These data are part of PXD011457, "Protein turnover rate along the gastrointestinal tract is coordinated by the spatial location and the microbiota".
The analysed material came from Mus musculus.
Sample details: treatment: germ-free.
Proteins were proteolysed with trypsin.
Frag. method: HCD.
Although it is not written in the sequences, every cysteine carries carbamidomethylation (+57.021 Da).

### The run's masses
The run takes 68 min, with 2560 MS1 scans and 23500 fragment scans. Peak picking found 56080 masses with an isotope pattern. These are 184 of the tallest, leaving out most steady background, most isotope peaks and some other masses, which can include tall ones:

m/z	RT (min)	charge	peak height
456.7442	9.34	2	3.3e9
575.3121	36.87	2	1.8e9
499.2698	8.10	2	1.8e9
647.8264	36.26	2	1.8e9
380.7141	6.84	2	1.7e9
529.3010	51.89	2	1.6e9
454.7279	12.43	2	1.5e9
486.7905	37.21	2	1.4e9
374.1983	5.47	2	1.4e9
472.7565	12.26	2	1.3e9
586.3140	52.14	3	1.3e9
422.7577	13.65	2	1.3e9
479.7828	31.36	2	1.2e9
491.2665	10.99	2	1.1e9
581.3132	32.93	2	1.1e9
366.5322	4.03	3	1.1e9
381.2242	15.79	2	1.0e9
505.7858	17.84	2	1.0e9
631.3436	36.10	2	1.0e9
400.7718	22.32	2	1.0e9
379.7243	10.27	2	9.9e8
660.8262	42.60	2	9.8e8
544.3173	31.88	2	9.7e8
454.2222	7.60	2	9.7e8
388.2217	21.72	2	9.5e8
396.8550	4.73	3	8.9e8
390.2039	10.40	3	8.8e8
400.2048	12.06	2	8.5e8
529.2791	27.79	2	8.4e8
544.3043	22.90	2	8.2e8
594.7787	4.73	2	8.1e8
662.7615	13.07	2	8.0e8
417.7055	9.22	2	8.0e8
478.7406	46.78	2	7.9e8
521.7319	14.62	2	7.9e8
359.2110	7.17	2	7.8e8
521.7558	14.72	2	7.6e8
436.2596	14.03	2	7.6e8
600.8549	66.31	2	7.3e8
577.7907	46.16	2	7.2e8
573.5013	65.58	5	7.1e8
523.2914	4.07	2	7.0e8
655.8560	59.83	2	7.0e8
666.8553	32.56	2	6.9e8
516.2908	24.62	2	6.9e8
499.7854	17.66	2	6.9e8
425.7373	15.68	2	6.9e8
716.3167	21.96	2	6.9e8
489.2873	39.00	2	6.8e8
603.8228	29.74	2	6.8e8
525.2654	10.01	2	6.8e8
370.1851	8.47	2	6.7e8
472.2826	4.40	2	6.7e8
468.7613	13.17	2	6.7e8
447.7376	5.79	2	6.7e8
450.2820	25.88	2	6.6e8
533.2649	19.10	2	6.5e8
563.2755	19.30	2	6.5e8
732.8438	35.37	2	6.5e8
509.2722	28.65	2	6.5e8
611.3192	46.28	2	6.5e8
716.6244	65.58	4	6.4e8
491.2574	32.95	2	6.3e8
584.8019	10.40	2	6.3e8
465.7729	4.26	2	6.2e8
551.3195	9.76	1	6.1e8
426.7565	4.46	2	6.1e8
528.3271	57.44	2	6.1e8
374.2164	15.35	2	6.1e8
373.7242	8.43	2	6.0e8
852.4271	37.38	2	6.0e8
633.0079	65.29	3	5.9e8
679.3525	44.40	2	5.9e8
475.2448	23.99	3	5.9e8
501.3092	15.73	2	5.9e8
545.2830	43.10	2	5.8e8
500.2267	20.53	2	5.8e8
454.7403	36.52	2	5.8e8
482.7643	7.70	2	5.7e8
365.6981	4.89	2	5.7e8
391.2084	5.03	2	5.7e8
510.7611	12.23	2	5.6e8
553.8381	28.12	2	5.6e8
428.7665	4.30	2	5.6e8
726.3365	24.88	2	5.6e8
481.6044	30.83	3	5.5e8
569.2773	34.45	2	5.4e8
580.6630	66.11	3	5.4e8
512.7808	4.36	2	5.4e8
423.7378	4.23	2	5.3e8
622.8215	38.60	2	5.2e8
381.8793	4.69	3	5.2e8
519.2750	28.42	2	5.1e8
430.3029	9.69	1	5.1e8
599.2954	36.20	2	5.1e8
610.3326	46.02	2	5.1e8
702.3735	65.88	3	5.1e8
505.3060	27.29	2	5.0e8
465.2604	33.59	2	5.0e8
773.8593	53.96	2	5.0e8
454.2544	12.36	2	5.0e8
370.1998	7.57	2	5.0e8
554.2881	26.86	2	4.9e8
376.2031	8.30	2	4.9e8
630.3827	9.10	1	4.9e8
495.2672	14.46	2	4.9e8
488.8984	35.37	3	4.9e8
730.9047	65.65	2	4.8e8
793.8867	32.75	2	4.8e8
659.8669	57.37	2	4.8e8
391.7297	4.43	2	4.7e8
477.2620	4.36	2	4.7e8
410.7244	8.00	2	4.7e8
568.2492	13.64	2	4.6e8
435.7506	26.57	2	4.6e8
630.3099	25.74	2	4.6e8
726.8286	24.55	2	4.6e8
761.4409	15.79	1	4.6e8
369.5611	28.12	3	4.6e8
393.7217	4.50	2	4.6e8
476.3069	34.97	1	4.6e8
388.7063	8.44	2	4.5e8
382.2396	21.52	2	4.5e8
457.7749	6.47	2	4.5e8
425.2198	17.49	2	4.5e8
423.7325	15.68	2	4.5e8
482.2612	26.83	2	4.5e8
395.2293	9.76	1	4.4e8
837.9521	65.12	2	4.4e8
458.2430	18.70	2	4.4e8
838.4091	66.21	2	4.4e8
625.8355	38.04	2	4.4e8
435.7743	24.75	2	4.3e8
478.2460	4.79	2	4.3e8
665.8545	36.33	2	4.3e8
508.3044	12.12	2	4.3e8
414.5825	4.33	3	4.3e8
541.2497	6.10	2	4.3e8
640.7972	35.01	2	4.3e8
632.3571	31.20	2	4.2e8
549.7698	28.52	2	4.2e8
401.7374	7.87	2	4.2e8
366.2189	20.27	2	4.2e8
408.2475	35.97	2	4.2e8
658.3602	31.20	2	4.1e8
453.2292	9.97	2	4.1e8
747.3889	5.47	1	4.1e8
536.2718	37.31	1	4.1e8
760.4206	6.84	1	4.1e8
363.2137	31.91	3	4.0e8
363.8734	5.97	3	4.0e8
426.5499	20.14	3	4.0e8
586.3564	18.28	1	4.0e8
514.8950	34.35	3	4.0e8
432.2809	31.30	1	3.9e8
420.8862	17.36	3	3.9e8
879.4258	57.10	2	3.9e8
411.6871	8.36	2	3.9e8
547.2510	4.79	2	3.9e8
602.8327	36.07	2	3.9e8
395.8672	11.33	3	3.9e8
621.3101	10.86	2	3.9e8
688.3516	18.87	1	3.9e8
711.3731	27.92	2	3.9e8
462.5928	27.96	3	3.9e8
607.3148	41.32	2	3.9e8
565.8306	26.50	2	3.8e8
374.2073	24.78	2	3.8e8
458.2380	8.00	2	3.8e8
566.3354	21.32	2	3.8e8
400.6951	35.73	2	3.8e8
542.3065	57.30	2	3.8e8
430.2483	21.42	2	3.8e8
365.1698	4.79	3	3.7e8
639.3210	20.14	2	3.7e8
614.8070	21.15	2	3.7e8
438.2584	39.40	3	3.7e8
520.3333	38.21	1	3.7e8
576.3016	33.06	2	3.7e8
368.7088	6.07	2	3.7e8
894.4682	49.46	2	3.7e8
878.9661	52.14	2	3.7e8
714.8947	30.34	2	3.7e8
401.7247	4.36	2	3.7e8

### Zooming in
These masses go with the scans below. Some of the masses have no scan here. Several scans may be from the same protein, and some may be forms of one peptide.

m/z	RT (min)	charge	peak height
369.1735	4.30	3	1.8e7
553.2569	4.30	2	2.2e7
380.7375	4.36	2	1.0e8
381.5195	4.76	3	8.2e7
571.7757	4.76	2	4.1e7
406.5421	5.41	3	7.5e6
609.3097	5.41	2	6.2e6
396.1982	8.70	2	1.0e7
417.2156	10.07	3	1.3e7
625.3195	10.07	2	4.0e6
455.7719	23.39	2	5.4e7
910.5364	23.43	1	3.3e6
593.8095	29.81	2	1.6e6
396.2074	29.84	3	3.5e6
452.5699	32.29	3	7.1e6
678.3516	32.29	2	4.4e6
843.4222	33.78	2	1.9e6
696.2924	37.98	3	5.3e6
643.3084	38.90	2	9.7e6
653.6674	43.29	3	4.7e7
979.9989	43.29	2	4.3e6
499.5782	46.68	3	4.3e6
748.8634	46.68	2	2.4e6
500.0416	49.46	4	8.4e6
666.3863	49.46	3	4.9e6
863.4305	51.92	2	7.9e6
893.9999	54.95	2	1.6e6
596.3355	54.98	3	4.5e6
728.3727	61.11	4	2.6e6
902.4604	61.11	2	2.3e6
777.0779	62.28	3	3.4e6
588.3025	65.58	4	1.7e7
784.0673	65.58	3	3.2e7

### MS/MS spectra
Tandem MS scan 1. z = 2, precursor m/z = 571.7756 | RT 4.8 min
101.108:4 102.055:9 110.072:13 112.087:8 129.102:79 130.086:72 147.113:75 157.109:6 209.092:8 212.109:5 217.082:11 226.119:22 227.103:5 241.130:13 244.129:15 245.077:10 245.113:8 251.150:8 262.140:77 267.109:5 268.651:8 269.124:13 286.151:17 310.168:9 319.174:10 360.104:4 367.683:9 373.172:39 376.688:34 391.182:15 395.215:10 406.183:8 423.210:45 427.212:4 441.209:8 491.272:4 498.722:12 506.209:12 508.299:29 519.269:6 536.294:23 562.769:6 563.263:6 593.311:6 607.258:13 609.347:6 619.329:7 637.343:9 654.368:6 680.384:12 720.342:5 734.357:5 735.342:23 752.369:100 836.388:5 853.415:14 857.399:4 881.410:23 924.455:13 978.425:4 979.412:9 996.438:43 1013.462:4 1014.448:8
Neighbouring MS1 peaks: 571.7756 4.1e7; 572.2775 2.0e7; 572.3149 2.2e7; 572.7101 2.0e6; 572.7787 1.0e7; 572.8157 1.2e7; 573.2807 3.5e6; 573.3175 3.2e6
Putative peptide: REHLTDEDK 0.99
From: Plastin-1 (Pls1, Q3V0K9)
Explained peaks:
752.369 b6
129.102 y1-H2O
262.140 y2
147.113 y1
130.086 y1-NH3
423.210 b3
996.438 b8
373.172 y3-H2O
376.688 b6²⁺
508.299 a4
536.294 b4
881.410 b7
735.342 b6-NH3
286.151 b2
244.129 y2-H2O
391.182 y3
853.415 a7
269.124 b2-NH3
110.072 Imm-H
607.258 y5
498.722 b8²⁺
506.209 y4
217.082 int TD
395.215 a3
319.174 b5²⁺
245.077 int DE
367.683 b6-H2O²⁺
102.055 Imm-E
310.168 b5-H2O²⁺
637.343 b5
979.412 b8-NH3
406.183 b3-NH3
245.113 y2-NH3
251.150 int HL
268.651 b4²⁺
441.209 b7²⁺
112.087 Imm-R-NH3
619.329 b5-H2O
519.269 b4-NH3
563.263 precursor-NH3²⁺
562.769 precursor-H2O²⁺
609.347 a5
734.357 b6-H2O
267.109 int EH
720.342 y6
101.108 Imm-K
857.399 y7
978.425 b8-H2O
360.104 int DED

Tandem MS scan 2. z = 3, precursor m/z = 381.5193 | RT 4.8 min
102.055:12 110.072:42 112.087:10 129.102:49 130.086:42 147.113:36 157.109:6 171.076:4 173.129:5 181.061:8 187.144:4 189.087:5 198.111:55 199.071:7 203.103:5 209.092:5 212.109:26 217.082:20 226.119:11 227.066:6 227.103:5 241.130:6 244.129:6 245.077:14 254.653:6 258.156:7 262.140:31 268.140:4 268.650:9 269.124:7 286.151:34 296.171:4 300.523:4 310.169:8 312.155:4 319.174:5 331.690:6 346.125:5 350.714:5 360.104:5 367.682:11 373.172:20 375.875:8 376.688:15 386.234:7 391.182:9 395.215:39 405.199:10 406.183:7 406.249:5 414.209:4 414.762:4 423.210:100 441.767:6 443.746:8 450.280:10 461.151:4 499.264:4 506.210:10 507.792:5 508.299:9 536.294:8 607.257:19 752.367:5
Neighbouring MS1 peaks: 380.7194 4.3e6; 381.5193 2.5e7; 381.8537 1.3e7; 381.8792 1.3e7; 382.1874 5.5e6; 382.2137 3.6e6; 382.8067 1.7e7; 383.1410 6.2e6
Same neutral mass as scan 1, at another charge and at about the same time. Shared peaks include that scan's b5²⁺, b6, b6²⁺, y1, y2, y3, y4 and y5.
Putative peptide: REHLTDEDK 0.99
From: Plastin-1 (Pls1, Q3V0K9)
Explained peaks:
423.210 b3
129.102 y1-H2O
130.086 y1-NH3
110.072 Imm-H
395.215 a3
147.113 y1
286.151 b2
262.140 y2
212.109 b3²⁺
217.082 int TD
373.172 y3-H2O
607.257 y5
376.688 b6²⁺
245.077 int DE
102.055 Imm-E
367.682 b6-H2O²⁺
506.210 y4
405.199 b3-H2O
112.087 Imm-R-NH3
508.299 a4
391.182 y3
268.650 b4²⁺
536.294 b4
310.169 b5-H2O²⁺
258.156 a2
269.124 b2-NH3
406.183 b3-NH3
199.071 int TD-H2O
244.129 y2-H2O
227.066 int DE-H2O
189.087 int TD-CO
203.103 b3-H2O²⁺
752.367 b6
346.125 int TDE
360.104 int DED
319.174 b5²⁺
268.140 b2-H2O
461.151 int TDED

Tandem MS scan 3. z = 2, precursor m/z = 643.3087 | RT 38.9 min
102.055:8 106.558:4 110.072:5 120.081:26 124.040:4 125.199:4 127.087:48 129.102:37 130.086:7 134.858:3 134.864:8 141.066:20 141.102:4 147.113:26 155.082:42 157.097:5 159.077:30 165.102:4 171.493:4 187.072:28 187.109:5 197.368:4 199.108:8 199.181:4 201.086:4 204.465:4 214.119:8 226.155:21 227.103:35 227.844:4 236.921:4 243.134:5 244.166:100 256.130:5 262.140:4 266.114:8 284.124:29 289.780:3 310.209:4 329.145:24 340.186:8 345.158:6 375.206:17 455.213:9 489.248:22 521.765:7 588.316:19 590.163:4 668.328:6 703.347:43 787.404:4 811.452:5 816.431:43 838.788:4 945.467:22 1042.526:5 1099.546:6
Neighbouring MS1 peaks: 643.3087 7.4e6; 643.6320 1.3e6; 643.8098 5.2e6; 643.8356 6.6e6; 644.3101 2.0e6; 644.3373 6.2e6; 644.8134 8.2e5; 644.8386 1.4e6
Putative peptide: GEGPELDVNMPK 0.99
From: AHNAK nucleoprotein (Ahnak, E9Q616)
Explained peaks:
244.166 y2
127.087 int GP-CO
816.431 y7
703.347 y6
155.082 int GP
129.102 y1-H2O
227.103 int PE
159.077 a2
284.124 int EGP
187.072 b2
147.113 y1
329.145 int DVN
945.467 y8
489.248 y4
226.155 y2-H2O
588.316 y5
375.206 y3
455.213 int PELD
199.108 int PE-CO
214.119 int VN
102.055 Imm-E
266.114 int EGP-H2O
340.186 int PEL
130.086 y1-NH3
521.765 y9²⁺
345.158 int VNM
1099.546 y10
668.328 int PELDVN
1042.526 y9
243.134 int EL

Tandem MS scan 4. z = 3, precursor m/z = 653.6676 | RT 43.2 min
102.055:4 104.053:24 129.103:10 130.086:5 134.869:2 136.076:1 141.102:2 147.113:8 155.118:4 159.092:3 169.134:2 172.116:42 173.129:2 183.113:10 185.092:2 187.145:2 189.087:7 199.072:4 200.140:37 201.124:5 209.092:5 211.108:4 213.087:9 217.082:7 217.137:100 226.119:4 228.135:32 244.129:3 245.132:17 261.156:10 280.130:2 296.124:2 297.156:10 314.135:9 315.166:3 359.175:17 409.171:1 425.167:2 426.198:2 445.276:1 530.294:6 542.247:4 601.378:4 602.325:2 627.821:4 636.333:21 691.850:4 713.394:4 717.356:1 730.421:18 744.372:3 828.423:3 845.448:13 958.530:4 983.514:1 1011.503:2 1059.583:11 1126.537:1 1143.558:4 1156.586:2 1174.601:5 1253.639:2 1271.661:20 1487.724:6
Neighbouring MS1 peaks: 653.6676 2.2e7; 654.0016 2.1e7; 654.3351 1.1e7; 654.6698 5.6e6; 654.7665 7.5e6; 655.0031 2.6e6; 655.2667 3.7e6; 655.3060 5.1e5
Putative peptide: MINLSEPDTIDERAINK 0.99
From: Plastin-1 (Pls1, Q3V0K9)
Explained peaks:
217.137 a2
200.140 int IN-CO
228.135 int IN
104.053 Imm-M
636.333 y11²⁺
1271.661 y11
730.421 y6
245.132 b2
359.175 b3
845.448 y7
1059.583 y9
297.156 int NLS-H2O
129.103 y1-H2O
261.156 y2
183.113 int LS-H2O
213.087 int PD
314.135 int SEP
147.113 y1
189.087 int SE-CO
217.082 int SE
530.294 y9²⁺
1487.724 y13
130.086 y1-NH3
201.124 int LS
1174.601 y10
958.530 y8
102.055 Imm-E
542.247 int PDTID
691.850 y12-H2O²⁺
601.378 y5
627.821 y11-NH3²⁺
713.394 y6-NH3
199.072 int SE-H2O
244.129 y2-NH3
744.372 y13²⁺
828.423 y7-NH3
315.166 int NLS
173.129 int LS-CO
185.092 int PD-CO
296.124 int SEP-H2O
1253.639 y11-H2O
1156.586 y10-H2O
445.276 y4

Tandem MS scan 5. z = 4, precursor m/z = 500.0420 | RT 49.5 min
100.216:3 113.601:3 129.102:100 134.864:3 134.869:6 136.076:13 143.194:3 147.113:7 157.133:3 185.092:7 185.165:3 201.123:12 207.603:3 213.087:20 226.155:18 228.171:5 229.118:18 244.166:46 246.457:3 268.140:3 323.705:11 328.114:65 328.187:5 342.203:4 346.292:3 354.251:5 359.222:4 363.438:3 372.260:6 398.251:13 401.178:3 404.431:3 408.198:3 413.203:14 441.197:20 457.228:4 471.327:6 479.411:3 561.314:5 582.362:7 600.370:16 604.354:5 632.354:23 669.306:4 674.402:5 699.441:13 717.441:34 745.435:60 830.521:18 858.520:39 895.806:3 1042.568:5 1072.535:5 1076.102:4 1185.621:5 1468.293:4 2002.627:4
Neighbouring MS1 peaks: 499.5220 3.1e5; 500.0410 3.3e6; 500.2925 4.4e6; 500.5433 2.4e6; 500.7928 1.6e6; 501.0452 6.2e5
Putative peptide: IGARIYALPDDLVEVKPK 0.99
From: Plastin-1 (Pls1, Q3V0K9)
Explained peaks:
129.102 y1-H2O
328.114 int PDD
745.435 b7
244.166 y2
858.520 b8
717.441 a7
441.197 int LPDD
830.521 a8
226.155 y2-H2O
600.370 y5
136.076 Imm-Y
699.441 y6
398.251 b4
147.113 y1
582.362 y5-H2O
372.260 y3
471.327 y4
1185.621 b11
674.402 b6
328.187 int DLV
1042.568 y9
561.314 y10-H2O²⁺
354.251 y3-H2O
342.203 int LVE
669.306 int PDDLVE
457.228 int DLVE

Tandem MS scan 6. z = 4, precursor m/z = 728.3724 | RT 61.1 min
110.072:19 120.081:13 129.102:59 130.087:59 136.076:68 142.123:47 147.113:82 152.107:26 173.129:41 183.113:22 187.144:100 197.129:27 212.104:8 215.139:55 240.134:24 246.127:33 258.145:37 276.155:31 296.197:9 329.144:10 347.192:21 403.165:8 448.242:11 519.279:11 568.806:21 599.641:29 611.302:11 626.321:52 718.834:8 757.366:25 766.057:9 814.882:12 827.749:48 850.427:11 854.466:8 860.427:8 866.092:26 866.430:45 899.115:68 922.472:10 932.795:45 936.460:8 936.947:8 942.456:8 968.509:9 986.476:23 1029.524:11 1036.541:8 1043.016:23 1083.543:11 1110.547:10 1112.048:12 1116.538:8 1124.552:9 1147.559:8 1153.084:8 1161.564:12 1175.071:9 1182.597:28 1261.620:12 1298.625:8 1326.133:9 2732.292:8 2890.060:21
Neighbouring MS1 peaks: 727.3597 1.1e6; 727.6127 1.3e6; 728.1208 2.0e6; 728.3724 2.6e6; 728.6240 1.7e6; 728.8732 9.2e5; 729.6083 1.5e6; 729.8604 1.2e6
Putative peptide: LTVDNAVARDLIDFDDRQQIYTAEK isolated at M+1 0.99
From: Desmoplakin (Dsp, E9Q557)
Explained peaks:
187.144 a2
147.113 y1
899.115 y23³⁺
136.076 Imm-Y
129.102 y1-H2O
130.087 y1-NH3
215.139 b2
626.321 y10²⁺
827.749 y21³⁺
866.430 y22³⁺ isotope
932.795 y24³⁺
258.145 y2-H2O
276.155 y2
197.129 b2-H2O
866.092 y22³⁺
757.366 y12²⁺
347.192 y3
568.806 y9²⁺
120.081 Imm-F
814.882 y13²⁺
1029.524 b18²⁺
448.242 y4
611.302 y5
329.144 int VDN
766.057 y19³⁺
296.197 b3-H2O
1298.625 y22²⁺

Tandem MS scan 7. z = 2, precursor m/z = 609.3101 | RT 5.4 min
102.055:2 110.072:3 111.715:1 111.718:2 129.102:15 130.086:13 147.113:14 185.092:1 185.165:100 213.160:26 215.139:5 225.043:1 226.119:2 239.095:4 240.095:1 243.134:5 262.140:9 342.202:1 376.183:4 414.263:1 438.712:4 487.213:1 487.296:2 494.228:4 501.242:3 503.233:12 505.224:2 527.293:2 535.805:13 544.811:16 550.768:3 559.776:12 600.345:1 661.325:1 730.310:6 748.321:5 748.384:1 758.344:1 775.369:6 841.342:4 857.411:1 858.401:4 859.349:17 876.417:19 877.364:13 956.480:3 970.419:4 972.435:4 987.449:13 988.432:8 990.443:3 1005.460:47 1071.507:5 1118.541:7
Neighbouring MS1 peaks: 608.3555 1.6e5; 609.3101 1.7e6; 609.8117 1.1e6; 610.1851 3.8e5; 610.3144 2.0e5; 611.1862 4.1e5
Putative peptide: VIETNRENDK 0.99
From: Desmoplakin (Dsp, E9Q557)
Explained peaks:
185.165 a2
1005.460 y8
213.160 b2
876.417 y7
129.102 y1-H2O
147.113 y1
987.449 y8-H2O
130.086 y1-NH3
503.233 y8²⁺
559.776 y9²⁺
262.140 y2
988.432 y8-NH3
1118.541 y9
775.369 y6
1071.507 b9
243.134 int IE
215.139 int IE-CO
438.712 y7²⁺
494.228 y8-H2O²⁺
376.183 y3
858.401 y7-H2O
956.480 b8
550.768 y9-H2O²⁺
501.242 int ETNR
505.224 y4
102.055 Imm-E
661.325 y5
342.202 b3
487.213 y4-H2O
758.344 y6-NH3

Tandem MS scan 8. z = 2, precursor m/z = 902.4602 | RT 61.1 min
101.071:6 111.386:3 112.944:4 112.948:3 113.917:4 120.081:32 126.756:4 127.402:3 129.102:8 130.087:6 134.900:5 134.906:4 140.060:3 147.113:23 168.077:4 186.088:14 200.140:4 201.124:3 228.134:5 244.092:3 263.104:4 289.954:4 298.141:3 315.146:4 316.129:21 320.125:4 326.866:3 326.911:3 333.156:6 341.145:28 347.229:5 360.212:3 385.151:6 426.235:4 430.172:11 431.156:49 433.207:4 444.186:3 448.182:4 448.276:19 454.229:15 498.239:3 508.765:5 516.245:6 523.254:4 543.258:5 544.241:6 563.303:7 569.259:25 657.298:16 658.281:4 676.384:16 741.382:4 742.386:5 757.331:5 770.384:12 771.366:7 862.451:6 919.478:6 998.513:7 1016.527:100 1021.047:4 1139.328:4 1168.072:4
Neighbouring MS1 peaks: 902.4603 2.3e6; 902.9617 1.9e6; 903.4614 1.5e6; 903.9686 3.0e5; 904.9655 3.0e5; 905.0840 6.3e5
Putative peptide: QGFDLNIPGGEIDTSLK 0.99
From: AHNAK nucleoprotein (Ahnak, E9Q616)
Explained peaks:
1016.527 y10
431.156 b4-NH3
120.081 Imm-F
341.145 int PGGE
569.259 int PGGEID
147.113 y1
316.129 b3-NH3
448.276 y4
676.384 y6
657.298 b6-H2O
454.229 int PGGEI
186.088 b2
770.384 b7-H2O
430.172 b4-H2O
129.102 y1-H2O
998.513 y10-H2O
771.366 b7-NH3
563.303 y5
862.451 y8
130.087 y1-NH3
333.156 b3
919.478 y9
544.241 b5-NH3
101.071 a1
543.258 b5-H2O
508.765 y10²⁺
347.229 y3
228.134 int LN
200.140 int LN-CO
263.104 int FD
658.281 b6-NH3
315.146 b3-H2O
448.182 b4
433.207 int GFDL
320.125 int GFD
168.077 b2-H2O
244.092 int GGE
201.124 int SL

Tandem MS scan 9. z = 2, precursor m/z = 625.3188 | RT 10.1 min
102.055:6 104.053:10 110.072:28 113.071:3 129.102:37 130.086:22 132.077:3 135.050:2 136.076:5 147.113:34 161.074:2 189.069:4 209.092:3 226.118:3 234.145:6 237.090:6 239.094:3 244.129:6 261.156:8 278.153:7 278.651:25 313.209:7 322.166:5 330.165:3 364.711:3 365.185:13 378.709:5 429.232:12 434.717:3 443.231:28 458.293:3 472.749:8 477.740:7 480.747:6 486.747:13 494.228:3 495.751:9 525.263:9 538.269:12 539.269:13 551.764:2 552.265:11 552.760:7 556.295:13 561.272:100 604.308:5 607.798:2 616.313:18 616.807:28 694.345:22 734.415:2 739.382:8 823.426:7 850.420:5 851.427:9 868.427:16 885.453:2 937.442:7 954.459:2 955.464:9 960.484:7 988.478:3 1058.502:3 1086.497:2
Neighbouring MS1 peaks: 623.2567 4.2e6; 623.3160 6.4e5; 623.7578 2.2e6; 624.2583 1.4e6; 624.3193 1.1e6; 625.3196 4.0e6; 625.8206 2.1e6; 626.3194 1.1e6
Putative peptide: RRQDSLESMK 0.99
From: Desmoplakin (Dsp, E9Q557)
Explained peaks:
129.102 y1-H2O
147.113 y1
443.231 b7²⁺
616.807 precursor-NH3²⁺
130.086 y1-NH3
694.345 y6
616.313 precursor-H2O²⁺
868.427 b7-NH3
365.185 y3
539.269 b4-NH3
556.295 b4
486.747 b8²⁺
538.269 y9-H2O²⁺
552.265 b9²⁺
104.053 Imm-M
955.464 b8-NH3
739.382 b6-NH3
278.153 y2
313.209 b2
477.740 b8-H2O²⁺
102.055 Imm-E
378.709 b6²⁺
322.166 b5²⁺
330.165 int SLE
494.228 y4
434.717 b7-NH3²⁺
1086.497 b9-NH3
885.453 b7

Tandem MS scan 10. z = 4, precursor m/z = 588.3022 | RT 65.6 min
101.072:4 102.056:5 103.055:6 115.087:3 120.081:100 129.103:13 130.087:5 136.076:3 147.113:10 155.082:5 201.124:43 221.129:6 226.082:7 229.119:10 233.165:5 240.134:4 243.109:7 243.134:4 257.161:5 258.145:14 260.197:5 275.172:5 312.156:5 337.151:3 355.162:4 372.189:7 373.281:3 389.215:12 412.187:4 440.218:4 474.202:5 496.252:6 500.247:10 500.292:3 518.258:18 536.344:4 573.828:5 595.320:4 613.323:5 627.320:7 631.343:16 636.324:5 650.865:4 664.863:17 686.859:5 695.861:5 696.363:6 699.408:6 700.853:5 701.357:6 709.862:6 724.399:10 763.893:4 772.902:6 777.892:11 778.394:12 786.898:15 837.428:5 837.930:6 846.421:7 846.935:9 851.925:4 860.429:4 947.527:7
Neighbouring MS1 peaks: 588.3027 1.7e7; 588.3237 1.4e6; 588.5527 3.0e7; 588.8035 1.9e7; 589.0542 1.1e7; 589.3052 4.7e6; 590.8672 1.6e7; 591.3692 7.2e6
Putative peptide: EDLRVLMEREFPGFLENQK 0.99
From: Protein S100-A10 (S100a10, P08207)
Explained peaks:
120.081 Imm-F
201.124 int DL-CO
518.258 y4
631.343 y5
786.898 b13²⁺
258.145 y2-NH3
129.103 y1-H2O
389.215 y3
778.394 b13-H2O²⁺ isotope
777.892 b13-H2O²⁺
147.113 y1
229.119 int DL
500.247 y4-H2O
243.109 int NQ
627.320 b10-H2O²⁺
372.189 y3-NH3
496.252 b4-H2O
701.357 b11-H2O²⁺ isotope
709.862 b11²⁺
275.172 y2
130.087 y1-NH3
700.853 b11-H2O²⁺
155.082 int PG
102.056 a1
636.324 b10²⁺
257.161 y2-H2O
860.429 b14²⁺
595.320 b5-H2O
101.072 Imm-Q
243.134 int LE
851.925 b14-NH3²⁺

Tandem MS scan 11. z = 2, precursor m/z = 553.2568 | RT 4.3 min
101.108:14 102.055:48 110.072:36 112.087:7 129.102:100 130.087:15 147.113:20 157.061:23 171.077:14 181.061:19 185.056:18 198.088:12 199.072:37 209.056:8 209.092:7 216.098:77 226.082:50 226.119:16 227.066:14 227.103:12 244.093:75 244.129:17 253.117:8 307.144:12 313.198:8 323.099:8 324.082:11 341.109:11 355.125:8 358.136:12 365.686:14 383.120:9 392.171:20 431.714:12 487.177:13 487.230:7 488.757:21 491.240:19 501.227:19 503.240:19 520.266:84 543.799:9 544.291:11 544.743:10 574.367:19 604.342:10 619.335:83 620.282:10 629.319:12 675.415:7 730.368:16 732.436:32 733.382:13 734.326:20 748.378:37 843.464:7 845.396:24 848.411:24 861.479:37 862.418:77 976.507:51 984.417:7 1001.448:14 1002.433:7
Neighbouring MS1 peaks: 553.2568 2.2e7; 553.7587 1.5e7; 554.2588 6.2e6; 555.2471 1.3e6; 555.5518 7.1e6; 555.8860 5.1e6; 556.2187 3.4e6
Putative peptide: NENEVGRCK 0.99
From: GDP-mannose 4,6 dehydratase (Gmds, Q8K0C9)
Explained peaks:
129.102 y1-H2O
520.266 y4
619.335 y5
216.098 a2
862.418 y7
244.093 b2
226.082 b2-H2O
102.055 Imm-E
748.378 y6
845.396 y7-NH3
147.113 y1
503.240 y4-NH3
730.368 y6-H2O
130.087 y1-NH3
227.066 b2-NH3
365.686 y6-H2O²⁺
101.108 Imm-K
487.177 b4
307.144 y2
431.714 y7²⁺
358.136 b3
341.109 b3-NH3
544.743 precursor-NH3²⁺
313.198 int VGR
487.230 y8-H2O²⁺
112.087 Imm-R-NH3

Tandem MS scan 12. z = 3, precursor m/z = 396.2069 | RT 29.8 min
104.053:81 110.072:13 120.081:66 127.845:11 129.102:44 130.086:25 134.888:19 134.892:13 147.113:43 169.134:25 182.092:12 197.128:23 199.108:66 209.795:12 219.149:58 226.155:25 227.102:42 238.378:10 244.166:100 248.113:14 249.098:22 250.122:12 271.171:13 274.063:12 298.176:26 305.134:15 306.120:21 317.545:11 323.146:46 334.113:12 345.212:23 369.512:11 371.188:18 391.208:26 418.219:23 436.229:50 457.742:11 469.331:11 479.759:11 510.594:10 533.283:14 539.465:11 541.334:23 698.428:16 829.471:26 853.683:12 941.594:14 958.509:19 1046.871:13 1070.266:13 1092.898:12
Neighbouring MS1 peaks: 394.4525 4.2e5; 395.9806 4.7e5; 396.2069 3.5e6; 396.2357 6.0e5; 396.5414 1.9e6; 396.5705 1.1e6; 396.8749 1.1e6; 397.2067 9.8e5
Putative peptide: MPEMNIRAPK 0.99
From: AHNAK nucleoprotein (Ahnak, E9Q616)
Explained peaks:
244.166 y2
104.053 Imm-M
129.102 y1-H2O
147.113 y1
298.176 y3-NH3
829.471 y7
130.086 y1-NH3
226.155 y2-H2O
958.509 y8
698.428 y6
479.759 y8²⁺

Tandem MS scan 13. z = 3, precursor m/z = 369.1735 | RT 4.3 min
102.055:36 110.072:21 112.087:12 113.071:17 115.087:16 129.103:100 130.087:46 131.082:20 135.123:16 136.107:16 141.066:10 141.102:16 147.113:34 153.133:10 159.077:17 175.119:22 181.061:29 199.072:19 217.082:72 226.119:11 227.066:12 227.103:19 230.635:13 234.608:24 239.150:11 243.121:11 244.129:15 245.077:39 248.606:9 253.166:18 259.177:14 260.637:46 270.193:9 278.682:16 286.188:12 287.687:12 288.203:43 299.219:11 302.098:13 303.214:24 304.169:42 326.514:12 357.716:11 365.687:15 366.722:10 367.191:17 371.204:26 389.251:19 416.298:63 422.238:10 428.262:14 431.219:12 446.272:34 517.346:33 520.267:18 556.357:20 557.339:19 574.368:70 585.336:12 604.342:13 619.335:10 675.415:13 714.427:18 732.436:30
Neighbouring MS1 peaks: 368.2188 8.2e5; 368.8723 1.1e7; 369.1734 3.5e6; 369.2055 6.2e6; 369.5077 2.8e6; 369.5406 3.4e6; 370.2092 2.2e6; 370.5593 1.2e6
Same neutral mass as scan 11, in a different charge state and at about the same time. Recurring here: that scan's y1, y4 and y5.
Putative peptide: NENEVGRCK 0.90
From: GDP-mannose 4,6 dehydratase (Gmds, Q8K0C9)
Explained peaks:
129.103 y1-H2O
130.087 y1-NH3
260.637 y4²⁺
102.055 Imm-E
147.113 y1
520.267 y4
365.687 y6-H2O²⁺
112.087 Imm-R-NH3
227.066 b2-NH3
619.335 y5

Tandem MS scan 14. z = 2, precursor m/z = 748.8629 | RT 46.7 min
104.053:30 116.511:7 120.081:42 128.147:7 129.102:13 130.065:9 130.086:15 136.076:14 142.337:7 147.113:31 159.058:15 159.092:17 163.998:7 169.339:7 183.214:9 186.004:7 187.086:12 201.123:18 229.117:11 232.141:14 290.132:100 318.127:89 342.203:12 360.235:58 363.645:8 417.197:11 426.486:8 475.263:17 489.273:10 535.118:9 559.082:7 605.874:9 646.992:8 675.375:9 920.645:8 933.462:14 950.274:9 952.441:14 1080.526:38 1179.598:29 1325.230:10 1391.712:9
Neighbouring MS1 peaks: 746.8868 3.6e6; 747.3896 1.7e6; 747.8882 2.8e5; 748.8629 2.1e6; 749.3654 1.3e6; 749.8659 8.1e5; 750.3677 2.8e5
Putative peptide: MWVFEETVN[+0.9840]GRK 0.98
From: Glycerol-3-phosphate dehydrogenase 1-like protein (Gpd1l, Q3ULJ0)
Explained peaks:
290.132 a2
318.127 b2
360.235 y3
120.081 Imm-F
1080.526 y9
147.113 y1
104.053 Imm-M
1179.598 y10
201.123 int TV
475.263 y4
159.092 Imm-W
130.086 y1-NH3
933.462 y8
129.102 y1-H2O
417.197 b3
675.375 y6

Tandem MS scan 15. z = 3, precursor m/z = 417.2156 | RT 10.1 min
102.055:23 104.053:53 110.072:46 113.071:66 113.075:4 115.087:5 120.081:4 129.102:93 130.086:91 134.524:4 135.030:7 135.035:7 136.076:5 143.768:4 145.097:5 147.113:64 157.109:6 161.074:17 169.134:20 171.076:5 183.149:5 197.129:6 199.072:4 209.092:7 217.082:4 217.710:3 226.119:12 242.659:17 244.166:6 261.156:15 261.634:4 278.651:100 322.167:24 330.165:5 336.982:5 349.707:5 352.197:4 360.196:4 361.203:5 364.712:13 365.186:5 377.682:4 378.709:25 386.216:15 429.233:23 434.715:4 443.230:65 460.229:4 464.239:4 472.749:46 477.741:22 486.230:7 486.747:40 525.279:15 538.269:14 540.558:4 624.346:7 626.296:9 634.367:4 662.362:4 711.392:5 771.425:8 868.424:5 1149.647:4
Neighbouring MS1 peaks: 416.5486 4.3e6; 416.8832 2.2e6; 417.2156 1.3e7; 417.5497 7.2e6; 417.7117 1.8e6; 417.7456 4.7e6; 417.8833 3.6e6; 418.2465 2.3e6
The same neutral mass as scan 9, at another charge and at about the same time. The peaks in common include scan 9's b5²⁺, b6²⁺, b7²⁺, b8²⁺, y1 and y3.
Putative peptide: RRQDSLESMK 0.99
From: Desmoplakin (Dsp, E9Q557)
Explained peaks:
278.651 b4²⁺
129.102 y1-H2O
130.086 y1-NH3
443.230 b7²⁺
147.113 y1
104.053 Imm-M
486.747 b8²⁺
378.709 b6²⁺
322.167 b5²⁺
102.055 Imm-E
477.741 b8-H2O²⁺
538.269 y9-H2O²⁺
626.296 b5-NH3
157.109 b2²⁺
868.424 b7-NH3
330.165 int SLE
365.186 y3
217.082 int ES
434.715 b7-NH3²⁺
199.072 int ES-H2O

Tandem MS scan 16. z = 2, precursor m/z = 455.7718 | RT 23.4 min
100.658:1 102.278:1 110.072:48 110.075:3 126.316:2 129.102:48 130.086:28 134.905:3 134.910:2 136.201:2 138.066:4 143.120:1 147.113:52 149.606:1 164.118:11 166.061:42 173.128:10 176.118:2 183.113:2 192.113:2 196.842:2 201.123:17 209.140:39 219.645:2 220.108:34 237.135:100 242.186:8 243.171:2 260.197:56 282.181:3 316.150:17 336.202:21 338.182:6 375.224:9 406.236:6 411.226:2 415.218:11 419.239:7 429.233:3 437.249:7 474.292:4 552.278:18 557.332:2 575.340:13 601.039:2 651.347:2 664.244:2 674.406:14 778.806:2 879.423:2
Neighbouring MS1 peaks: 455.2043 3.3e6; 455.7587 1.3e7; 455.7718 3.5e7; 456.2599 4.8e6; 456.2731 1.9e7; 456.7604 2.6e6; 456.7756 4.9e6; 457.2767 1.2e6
Putative peptide: VHVTVDLK 0.99
From: GDP-mannose 4,6 dehydratase (Gmds, Q8K0C9)
Explained peaks:
237.135 b2
260.197 y2
147.113 y1
129.102 y1-H2O
110.072 Imm-H
209.140 a2
130.086 y1-NH3
336.202 b3
201.123 int VT
316.150 int TVD
674.406 y6
575.340 y5
415.218 int VTVD
173.128 int VT-CO
375.224 y3
242.186 y2-H2O
419.239 b4-H2O
437.249 b4
406.236 y7²⁺
338.182 int HVT
474.292 y4
429.233 int TVDL
651.347 b6
557.332 y5-H2O
183.113 int VT-H2O
243.171 y2-NH3

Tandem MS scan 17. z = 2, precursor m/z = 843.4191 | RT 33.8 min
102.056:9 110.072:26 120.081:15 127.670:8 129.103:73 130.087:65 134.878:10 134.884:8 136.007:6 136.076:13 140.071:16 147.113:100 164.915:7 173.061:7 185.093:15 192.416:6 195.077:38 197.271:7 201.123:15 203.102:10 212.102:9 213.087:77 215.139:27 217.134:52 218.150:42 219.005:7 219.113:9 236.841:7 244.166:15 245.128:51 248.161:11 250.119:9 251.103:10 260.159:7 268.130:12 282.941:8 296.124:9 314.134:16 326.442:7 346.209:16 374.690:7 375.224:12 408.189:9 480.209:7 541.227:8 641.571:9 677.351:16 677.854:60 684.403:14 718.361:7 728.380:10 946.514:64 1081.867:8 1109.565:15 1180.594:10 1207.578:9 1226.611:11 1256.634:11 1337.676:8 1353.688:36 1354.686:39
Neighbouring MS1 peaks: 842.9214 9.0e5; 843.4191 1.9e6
Putative peptide: ETTPFYPRSPYGAAK isolated at M+1 0.99
From: GDP-mannose 4,6 dehydratase (Gmds, Q8K0C9)
Explained peaks:
147.113 y1
213.087 b2-H2O
129.103 y1-H2O
130.087 y1-NH3
946.514 y9
677.854 y12²⁺ isotope
217.134 int PF-CO
245.128 int PF
218.150 y2
1354.686 y12 isotope
1353.688 y12
314.134 b3-H2O
346.209 y4
677.351 y12²⁺
185.093 int SP
1109.565 y10
120.081 Imm-F
201.123 y2-NH3
136.076 Imm-Y
1256.634 y11
203.102 a2
102.056 a1
408.189 int PFY

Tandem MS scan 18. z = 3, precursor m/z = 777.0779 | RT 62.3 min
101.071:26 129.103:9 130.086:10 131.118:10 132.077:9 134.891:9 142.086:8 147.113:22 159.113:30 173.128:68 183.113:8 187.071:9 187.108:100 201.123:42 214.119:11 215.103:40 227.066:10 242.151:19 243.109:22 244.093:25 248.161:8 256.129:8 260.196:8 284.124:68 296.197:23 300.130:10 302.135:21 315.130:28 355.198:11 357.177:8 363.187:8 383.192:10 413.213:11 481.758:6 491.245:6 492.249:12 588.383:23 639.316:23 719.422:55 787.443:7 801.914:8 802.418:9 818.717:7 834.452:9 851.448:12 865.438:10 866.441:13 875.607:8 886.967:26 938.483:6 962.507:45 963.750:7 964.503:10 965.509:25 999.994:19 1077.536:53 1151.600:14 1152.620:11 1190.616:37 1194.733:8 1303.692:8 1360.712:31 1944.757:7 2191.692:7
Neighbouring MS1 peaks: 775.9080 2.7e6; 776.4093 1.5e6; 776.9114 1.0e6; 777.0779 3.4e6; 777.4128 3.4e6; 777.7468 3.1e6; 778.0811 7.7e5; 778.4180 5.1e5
Putative peptide: LSLQDAVNQGLIDQDMATRLK 0.99
From: Desmoplakin (Dsp, E9Q557)
Explained peaks:
173.128 a2
719.422 y6
1077.536 y9
962.507 y8
201.123 b2
1190.616 y10
1360.712 y12
315.130 int QDA
886.967 y16²⁺
101.071 Imm-Q
244.093 int QD
296.197 b3-H2O
588.383 y5
147.113 y1
243.109 int NQ
999.994 y18-NH3²⁺
242.151 int LQ
851.448 y15²⁺
413.213 int AVNQ
214.119 int VN
300.130 int NQG
130.086 y1-NH3
187.071 int DA
834.452 y7
802.418 y14²⁺ isotope
129.103 y1-H2O
1303.692 y11
357.177 int LQD
801.914 y14²⁺
183.113 b2-H2O
260.196 y2
481.758 y8²⁺

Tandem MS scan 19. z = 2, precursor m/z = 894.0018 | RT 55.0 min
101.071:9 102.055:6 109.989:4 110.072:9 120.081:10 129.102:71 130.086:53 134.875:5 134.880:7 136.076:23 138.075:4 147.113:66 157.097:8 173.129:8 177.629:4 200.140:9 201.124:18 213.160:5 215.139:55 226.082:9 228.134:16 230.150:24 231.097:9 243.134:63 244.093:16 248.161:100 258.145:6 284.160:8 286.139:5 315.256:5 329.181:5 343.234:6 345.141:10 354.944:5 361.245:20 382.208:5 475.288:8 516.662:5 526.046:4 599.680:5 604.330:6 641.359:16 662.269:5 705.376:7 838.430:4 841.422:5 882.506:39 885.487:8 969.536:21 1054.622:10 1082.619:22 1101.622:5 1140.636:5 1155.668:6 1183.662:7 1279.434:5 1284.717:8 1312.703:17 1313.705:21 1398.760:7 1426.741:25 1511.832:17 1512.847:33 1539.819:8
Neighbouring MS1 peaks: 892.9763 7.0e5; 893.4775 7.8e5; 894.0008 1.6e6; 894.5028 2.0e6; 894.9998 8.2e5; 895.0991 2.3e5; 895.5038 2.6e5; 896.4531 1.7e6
Putative peptide: IEIERLQSLTENLTK 0.99
From: Desmoplakin (Dsp, E9Q557)
Explained peaks:
248.161 y2
129.102 y1-H2O
147.113 y1
243.134 b2
215.139 a2
130.086 y1-NH3
882.506 b7
1426.741 b12
230.150 y2-H2O
1082.619 b9
969.536 b8
1313.705 b11 isotope
361.245 y3
201.124 int SL
1312.703 b11
1511.832 a13
641.359 b5
228.134 int NL
244.093 int EN
345.141 int TEN
1054.622 a9
226.082 int EN-H2O
200.140 int NL-CO
231.097 int TE
101.071 Imm-Q
1284.717 y11-H2O
475.288 y4
1539.819 b13
173.129 int SL-CO
885.487 precursor-NH3²⁺
1183.662 b10
705.376 y6
1398.760 a12
102.055 Imm-E
604.330 y5
343.234 y3-H2O
1155.668 a10
329.181 int LQS

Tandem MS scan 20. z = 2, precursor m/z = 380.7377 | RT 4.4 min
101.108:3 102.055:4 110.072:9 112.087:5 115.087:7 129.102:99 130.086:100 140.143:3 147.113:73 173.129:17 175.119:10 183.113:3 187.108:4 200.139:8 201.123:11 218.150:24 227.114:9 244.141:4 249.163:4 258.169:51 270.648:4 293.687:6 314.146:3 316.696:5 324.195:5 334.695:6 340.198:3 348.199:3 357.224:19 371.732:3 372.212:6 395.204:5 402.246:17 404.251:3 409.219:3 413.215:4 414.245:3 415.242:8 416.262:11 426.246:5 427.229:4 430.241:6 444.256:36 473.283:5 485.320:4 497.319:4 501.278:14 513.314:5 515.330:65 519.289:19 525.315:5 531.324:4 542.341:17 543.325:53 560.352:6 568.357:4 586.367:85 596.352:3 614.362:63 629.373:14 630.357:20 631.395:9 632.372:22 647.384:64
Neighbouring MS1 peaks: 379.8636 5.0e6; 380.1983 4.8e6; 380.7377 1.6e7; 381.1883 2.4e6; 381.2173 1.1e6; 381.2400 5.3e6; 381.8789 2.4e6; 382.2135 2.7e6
Putative peptide: ISRSVAK 0.99
From: GDP-mannose 4,6 dehydratase (Gmds, Q8K0C9)
Explained peaks:
130.086 y1-NH3
129.102 y1-H2O
586.367 a6
147.113 y1
515.330 a5
647.384 y6
614.362 b6
543.325 b5
444.256 b4
218.150 y2
630.357 y6-NH3
357.224 b3
173.129 a2
542.341 y5-H2O
629.373 y6-H2O
201.123 b2
416.262 a4
200.139 y2-H2O
560.352 y5
430.241 int SRSV
525.315 b5-H2O
112.087 Imm-R-NH3
324.195 y6²⁺
426.246 b4-H2O
427.229 b4-NH3
187.108 int SV
244.141 int SR
596.352 b6-H2O
404.251 y4
101.108 Imm-K
371.732 precursor-H2O²⁺
340.198 b3-NH3
183.113 b2-H2O
414.245 int RSVA

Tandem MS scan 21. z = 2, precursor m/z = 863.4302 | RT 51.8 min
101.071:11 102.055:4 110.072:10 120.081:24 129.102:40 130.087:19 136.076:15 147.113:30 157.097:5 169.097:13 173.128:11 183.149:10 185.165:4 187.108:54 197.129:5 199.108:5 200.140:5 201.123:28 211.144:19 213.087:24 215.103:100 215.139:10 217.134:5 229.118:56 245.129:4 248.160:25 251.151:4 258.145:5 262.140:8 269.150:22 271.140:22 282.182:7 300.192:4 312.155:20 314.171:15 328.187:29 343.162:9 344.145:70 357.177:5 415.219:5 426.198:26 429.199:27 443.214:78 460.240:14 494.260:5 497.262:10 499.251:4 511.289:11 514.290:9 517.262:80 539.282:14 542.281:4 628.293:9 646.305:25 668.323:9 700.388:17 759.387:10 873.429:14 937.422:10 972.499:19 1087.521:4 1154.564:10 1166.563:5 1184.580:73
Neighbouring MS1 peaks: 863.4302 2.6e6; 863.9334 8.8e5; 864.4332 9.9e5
Putative peptide: VDIDVPDVNIEGPDTK 0.99
From: AHNAK nucleoprotein (Ahnak, E9Q616)
Explained peaks:
215.103 b2
517.262 y5
443.214 b4
1184.580 y11
344.145 int DID
229.118 int DI
187.108 a2
129.102 y1-H2O
147.113 y1
328.187 b3
201.123 int DI-CO
426.198 int PDVN
646.305 y6
248.160 y2
213.087 int PD
312.155 int DVP
972.499 y9
130.087 y1-NH3
460.240 y4
539.282 int PDVNI
873.429 y8
759.387 y7
628.293 y6-H2O
668.323 int PDVNIE
514.290 a5
357.177 int NIE
415.219 a4
1166.563 y11-H2O
197.129 int VP
542.281 b5
102.055 Imm-E
499.251 y5-H2O
1087.521 y10
300.192 a3

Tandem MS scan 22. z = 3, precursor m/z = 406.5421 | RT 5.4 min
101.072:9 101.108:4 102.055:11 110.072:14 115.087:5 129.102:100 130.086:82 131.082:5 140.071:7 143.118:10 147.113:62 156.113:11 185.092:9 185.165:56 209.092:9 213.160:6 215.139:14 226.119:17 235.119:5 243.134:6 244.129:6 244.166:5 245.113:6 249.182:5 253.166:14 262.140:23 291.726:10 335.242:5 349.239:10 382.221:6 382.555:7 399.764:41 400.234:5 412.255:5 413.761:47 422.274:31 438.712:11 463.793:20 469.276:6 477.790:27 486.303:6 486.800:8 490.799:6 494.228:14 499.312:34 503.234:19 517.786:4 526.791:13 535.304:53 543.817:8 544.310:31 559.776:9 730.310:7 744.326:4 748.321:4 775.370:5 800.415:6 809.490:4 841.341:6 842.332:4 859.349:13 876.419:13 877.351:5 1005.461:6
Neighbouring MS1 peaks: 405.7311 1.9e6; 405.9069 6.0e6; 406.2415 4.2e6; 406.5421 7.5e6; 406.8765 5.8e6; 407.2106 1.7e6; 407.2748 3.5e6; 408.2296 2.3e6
Same neutral mass as scan 7, in a different charge state and at about the same time. Shared peaks include scan 7's y1, y2, y6, y7, y7²⁺, y8, y8²⁺ and y9²⁺.
Putative peptide: VIETNRENDK 0.99
From: Desmoplakin (Dsp, E9Q557)
Explained peaks:
129.102 y1-H2O
130.086 y1-NH3
147.113 y1
185.165 a2
262.140 y2
503.234 y8²⁺
494.228 y8-H2O²⁺
876.419 y7
438.712 y7²⁺
102.055 Imm-E
559.776 y9²⁺
213.160 b2
1005.461 y8
244.129 y2-H2O
245.113 y2-NH3
775.370 y6
101.108 Imm-K

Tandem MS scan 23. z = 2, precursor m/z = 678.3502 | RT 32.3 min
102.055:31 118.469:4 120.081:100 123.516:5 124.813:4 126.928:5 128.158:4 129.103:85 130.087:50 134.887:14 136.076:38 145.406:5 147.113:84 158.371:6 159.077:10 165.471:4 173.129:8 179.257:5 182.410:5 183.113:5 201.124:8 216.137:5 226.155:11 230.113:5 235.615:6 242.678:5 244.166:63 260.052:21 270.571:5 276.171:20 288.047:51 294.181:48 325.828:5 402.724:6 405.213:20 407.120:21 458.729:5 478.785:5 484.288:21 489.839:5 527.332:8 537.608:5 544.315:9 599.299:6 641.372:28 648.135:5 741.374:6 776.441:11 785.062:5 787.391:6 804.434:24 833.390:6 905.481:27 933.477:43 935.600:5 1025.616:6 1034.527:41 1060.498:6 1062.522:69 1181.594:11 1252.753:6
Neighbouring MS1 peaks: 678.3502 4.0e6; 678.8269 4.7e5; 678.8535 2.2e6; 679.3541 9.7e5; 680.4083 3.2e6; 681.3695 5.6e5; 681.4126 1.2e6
Putative peptide: SARVINYEEFK 0.99
From: Tubulin polymerization-promoting protein family member 3 (Tppp3, Q9CRB6)
Explained peaks:
120.081 Imm-F
129.103 y1-H2O
147.113 y1
1062.522 b9
130.087 y1-NH3
294.181 y2
933.477 b8
1034.527 a9
136.076 Imm-Y
102.055 Imm-E
641.372 b6
905.481 a8
804.434 b7
405.213 y3-H2O
276.171 y2-H2O
776.441 a7
159.077 b2
527.332 b5
402.724 b7²⁺
458.729 b8-NH3²⁺

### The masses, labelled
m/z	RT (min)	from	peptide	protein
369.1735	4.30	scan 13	NENEVGRCK	Gmds
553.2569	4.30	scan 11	NENEVGRCK	Gmds
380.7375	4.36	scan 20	ISRSVAK	Gmds
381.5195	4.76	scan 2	REHLTDEDK	Pls1
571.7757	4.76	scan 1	REHLTDEDK	Pls1
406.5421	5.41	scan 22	VIETNRENDK	Dsp
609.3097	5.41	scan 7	VIETNRENDK	Dsp
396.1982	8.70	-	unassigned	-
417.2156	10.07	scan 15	RRQDSLESMK	Dsp
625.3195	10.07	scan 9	RRQDSLESMK	Dsp
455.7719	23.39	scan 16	VHVTVDLK	Gmds
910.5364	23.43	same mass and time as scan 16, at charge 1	VHVTVDLK	Gmds
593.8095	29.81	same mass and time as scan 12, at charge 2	MPEMNIRAPK	Ahnak
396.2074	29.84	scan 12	MPEMNIRAPK	Ahnak
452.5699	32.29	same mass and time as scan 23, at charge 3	SARVINYEEFK	Tppp3
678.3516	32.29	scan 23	SARVINYEEFK	Tppp3
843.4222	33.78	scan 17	ETTPFYPRSPYGAAK isolated at M+1	Gmds
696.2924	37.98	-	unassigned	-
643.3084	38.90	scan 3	GEGPELDVNMPK	Ahnak
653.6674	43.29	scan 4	MINLSEPDTIDERAINK	Pls1
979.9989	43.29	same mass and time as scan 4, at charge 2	MINLSEPDTIDERAINK	Pls1
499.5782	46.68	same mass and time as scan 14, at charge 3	MWVFEETVN[+0.9840]GRK	Gpd1l
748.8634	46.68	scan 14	MWVFEETVN[+0.9840]GRK	Gpd1l
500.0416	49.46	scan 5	IGARIYALPDDLVEVKPK	Pls1
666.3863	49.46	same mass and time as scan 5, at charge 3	IGARIYALPDDLVEVKPK	Pls1
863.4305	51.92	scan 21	VDIDVPDVNIEGPDTK	Ahnak
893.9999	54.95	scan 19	IEIERLQSLTENLTK	Dsp
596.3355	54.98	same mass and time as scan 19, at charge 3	IEIERLQSLTENLTK	Dsp
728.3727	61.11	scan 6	LTVDNAVARDLIDFDDRQQIYTAEK isolated at M+1	Dsp
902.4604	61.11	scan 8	QGFDLNIPGGEIDTSLK	Ahnak
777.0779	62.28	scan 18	LSLQDAVNQGLIDQDMATRLK	Dsp
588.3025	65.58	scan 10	EDLRVLMEREFPGFLENQK	S100a10
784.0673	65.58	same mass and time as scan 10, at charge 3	EDLRVLMEREFPGFLENQK	S100a10

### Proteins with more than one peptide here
- Scans 1, 2, 4 and 5: 3 peptides of Plastin-1 (Pls1, Q3V0K9). These scans cover residues 168-184, 573-581 and 595-612 of its 630 residues.
- Scans 3, 8, 12 and 21: 4 peptides of AHNAK nucleoprotein (Ahnak, E9Q616). These scans cover residues 807-816, 1012-1023, 1539-1554 and 4820-4836 of its 5656 residues.
- Scans 6, 7, 9, 15, 18, 19 and 22: 5 peptides of Desmoplakin (Dsp, E9Q557). These scans cover residues 666-675, 919-928, 1713-1727, 2079-2103 and 2681-2701 of its 2883 residues.
- Scans 11, 13, 16, 17 and 20: 4 peptides of GDP-mannose 4,6 dehydratase (Gmds, Q8K0C9). These scans cover residues 169-183, 223-229, 302-310 and 315-322 of its 372 residues.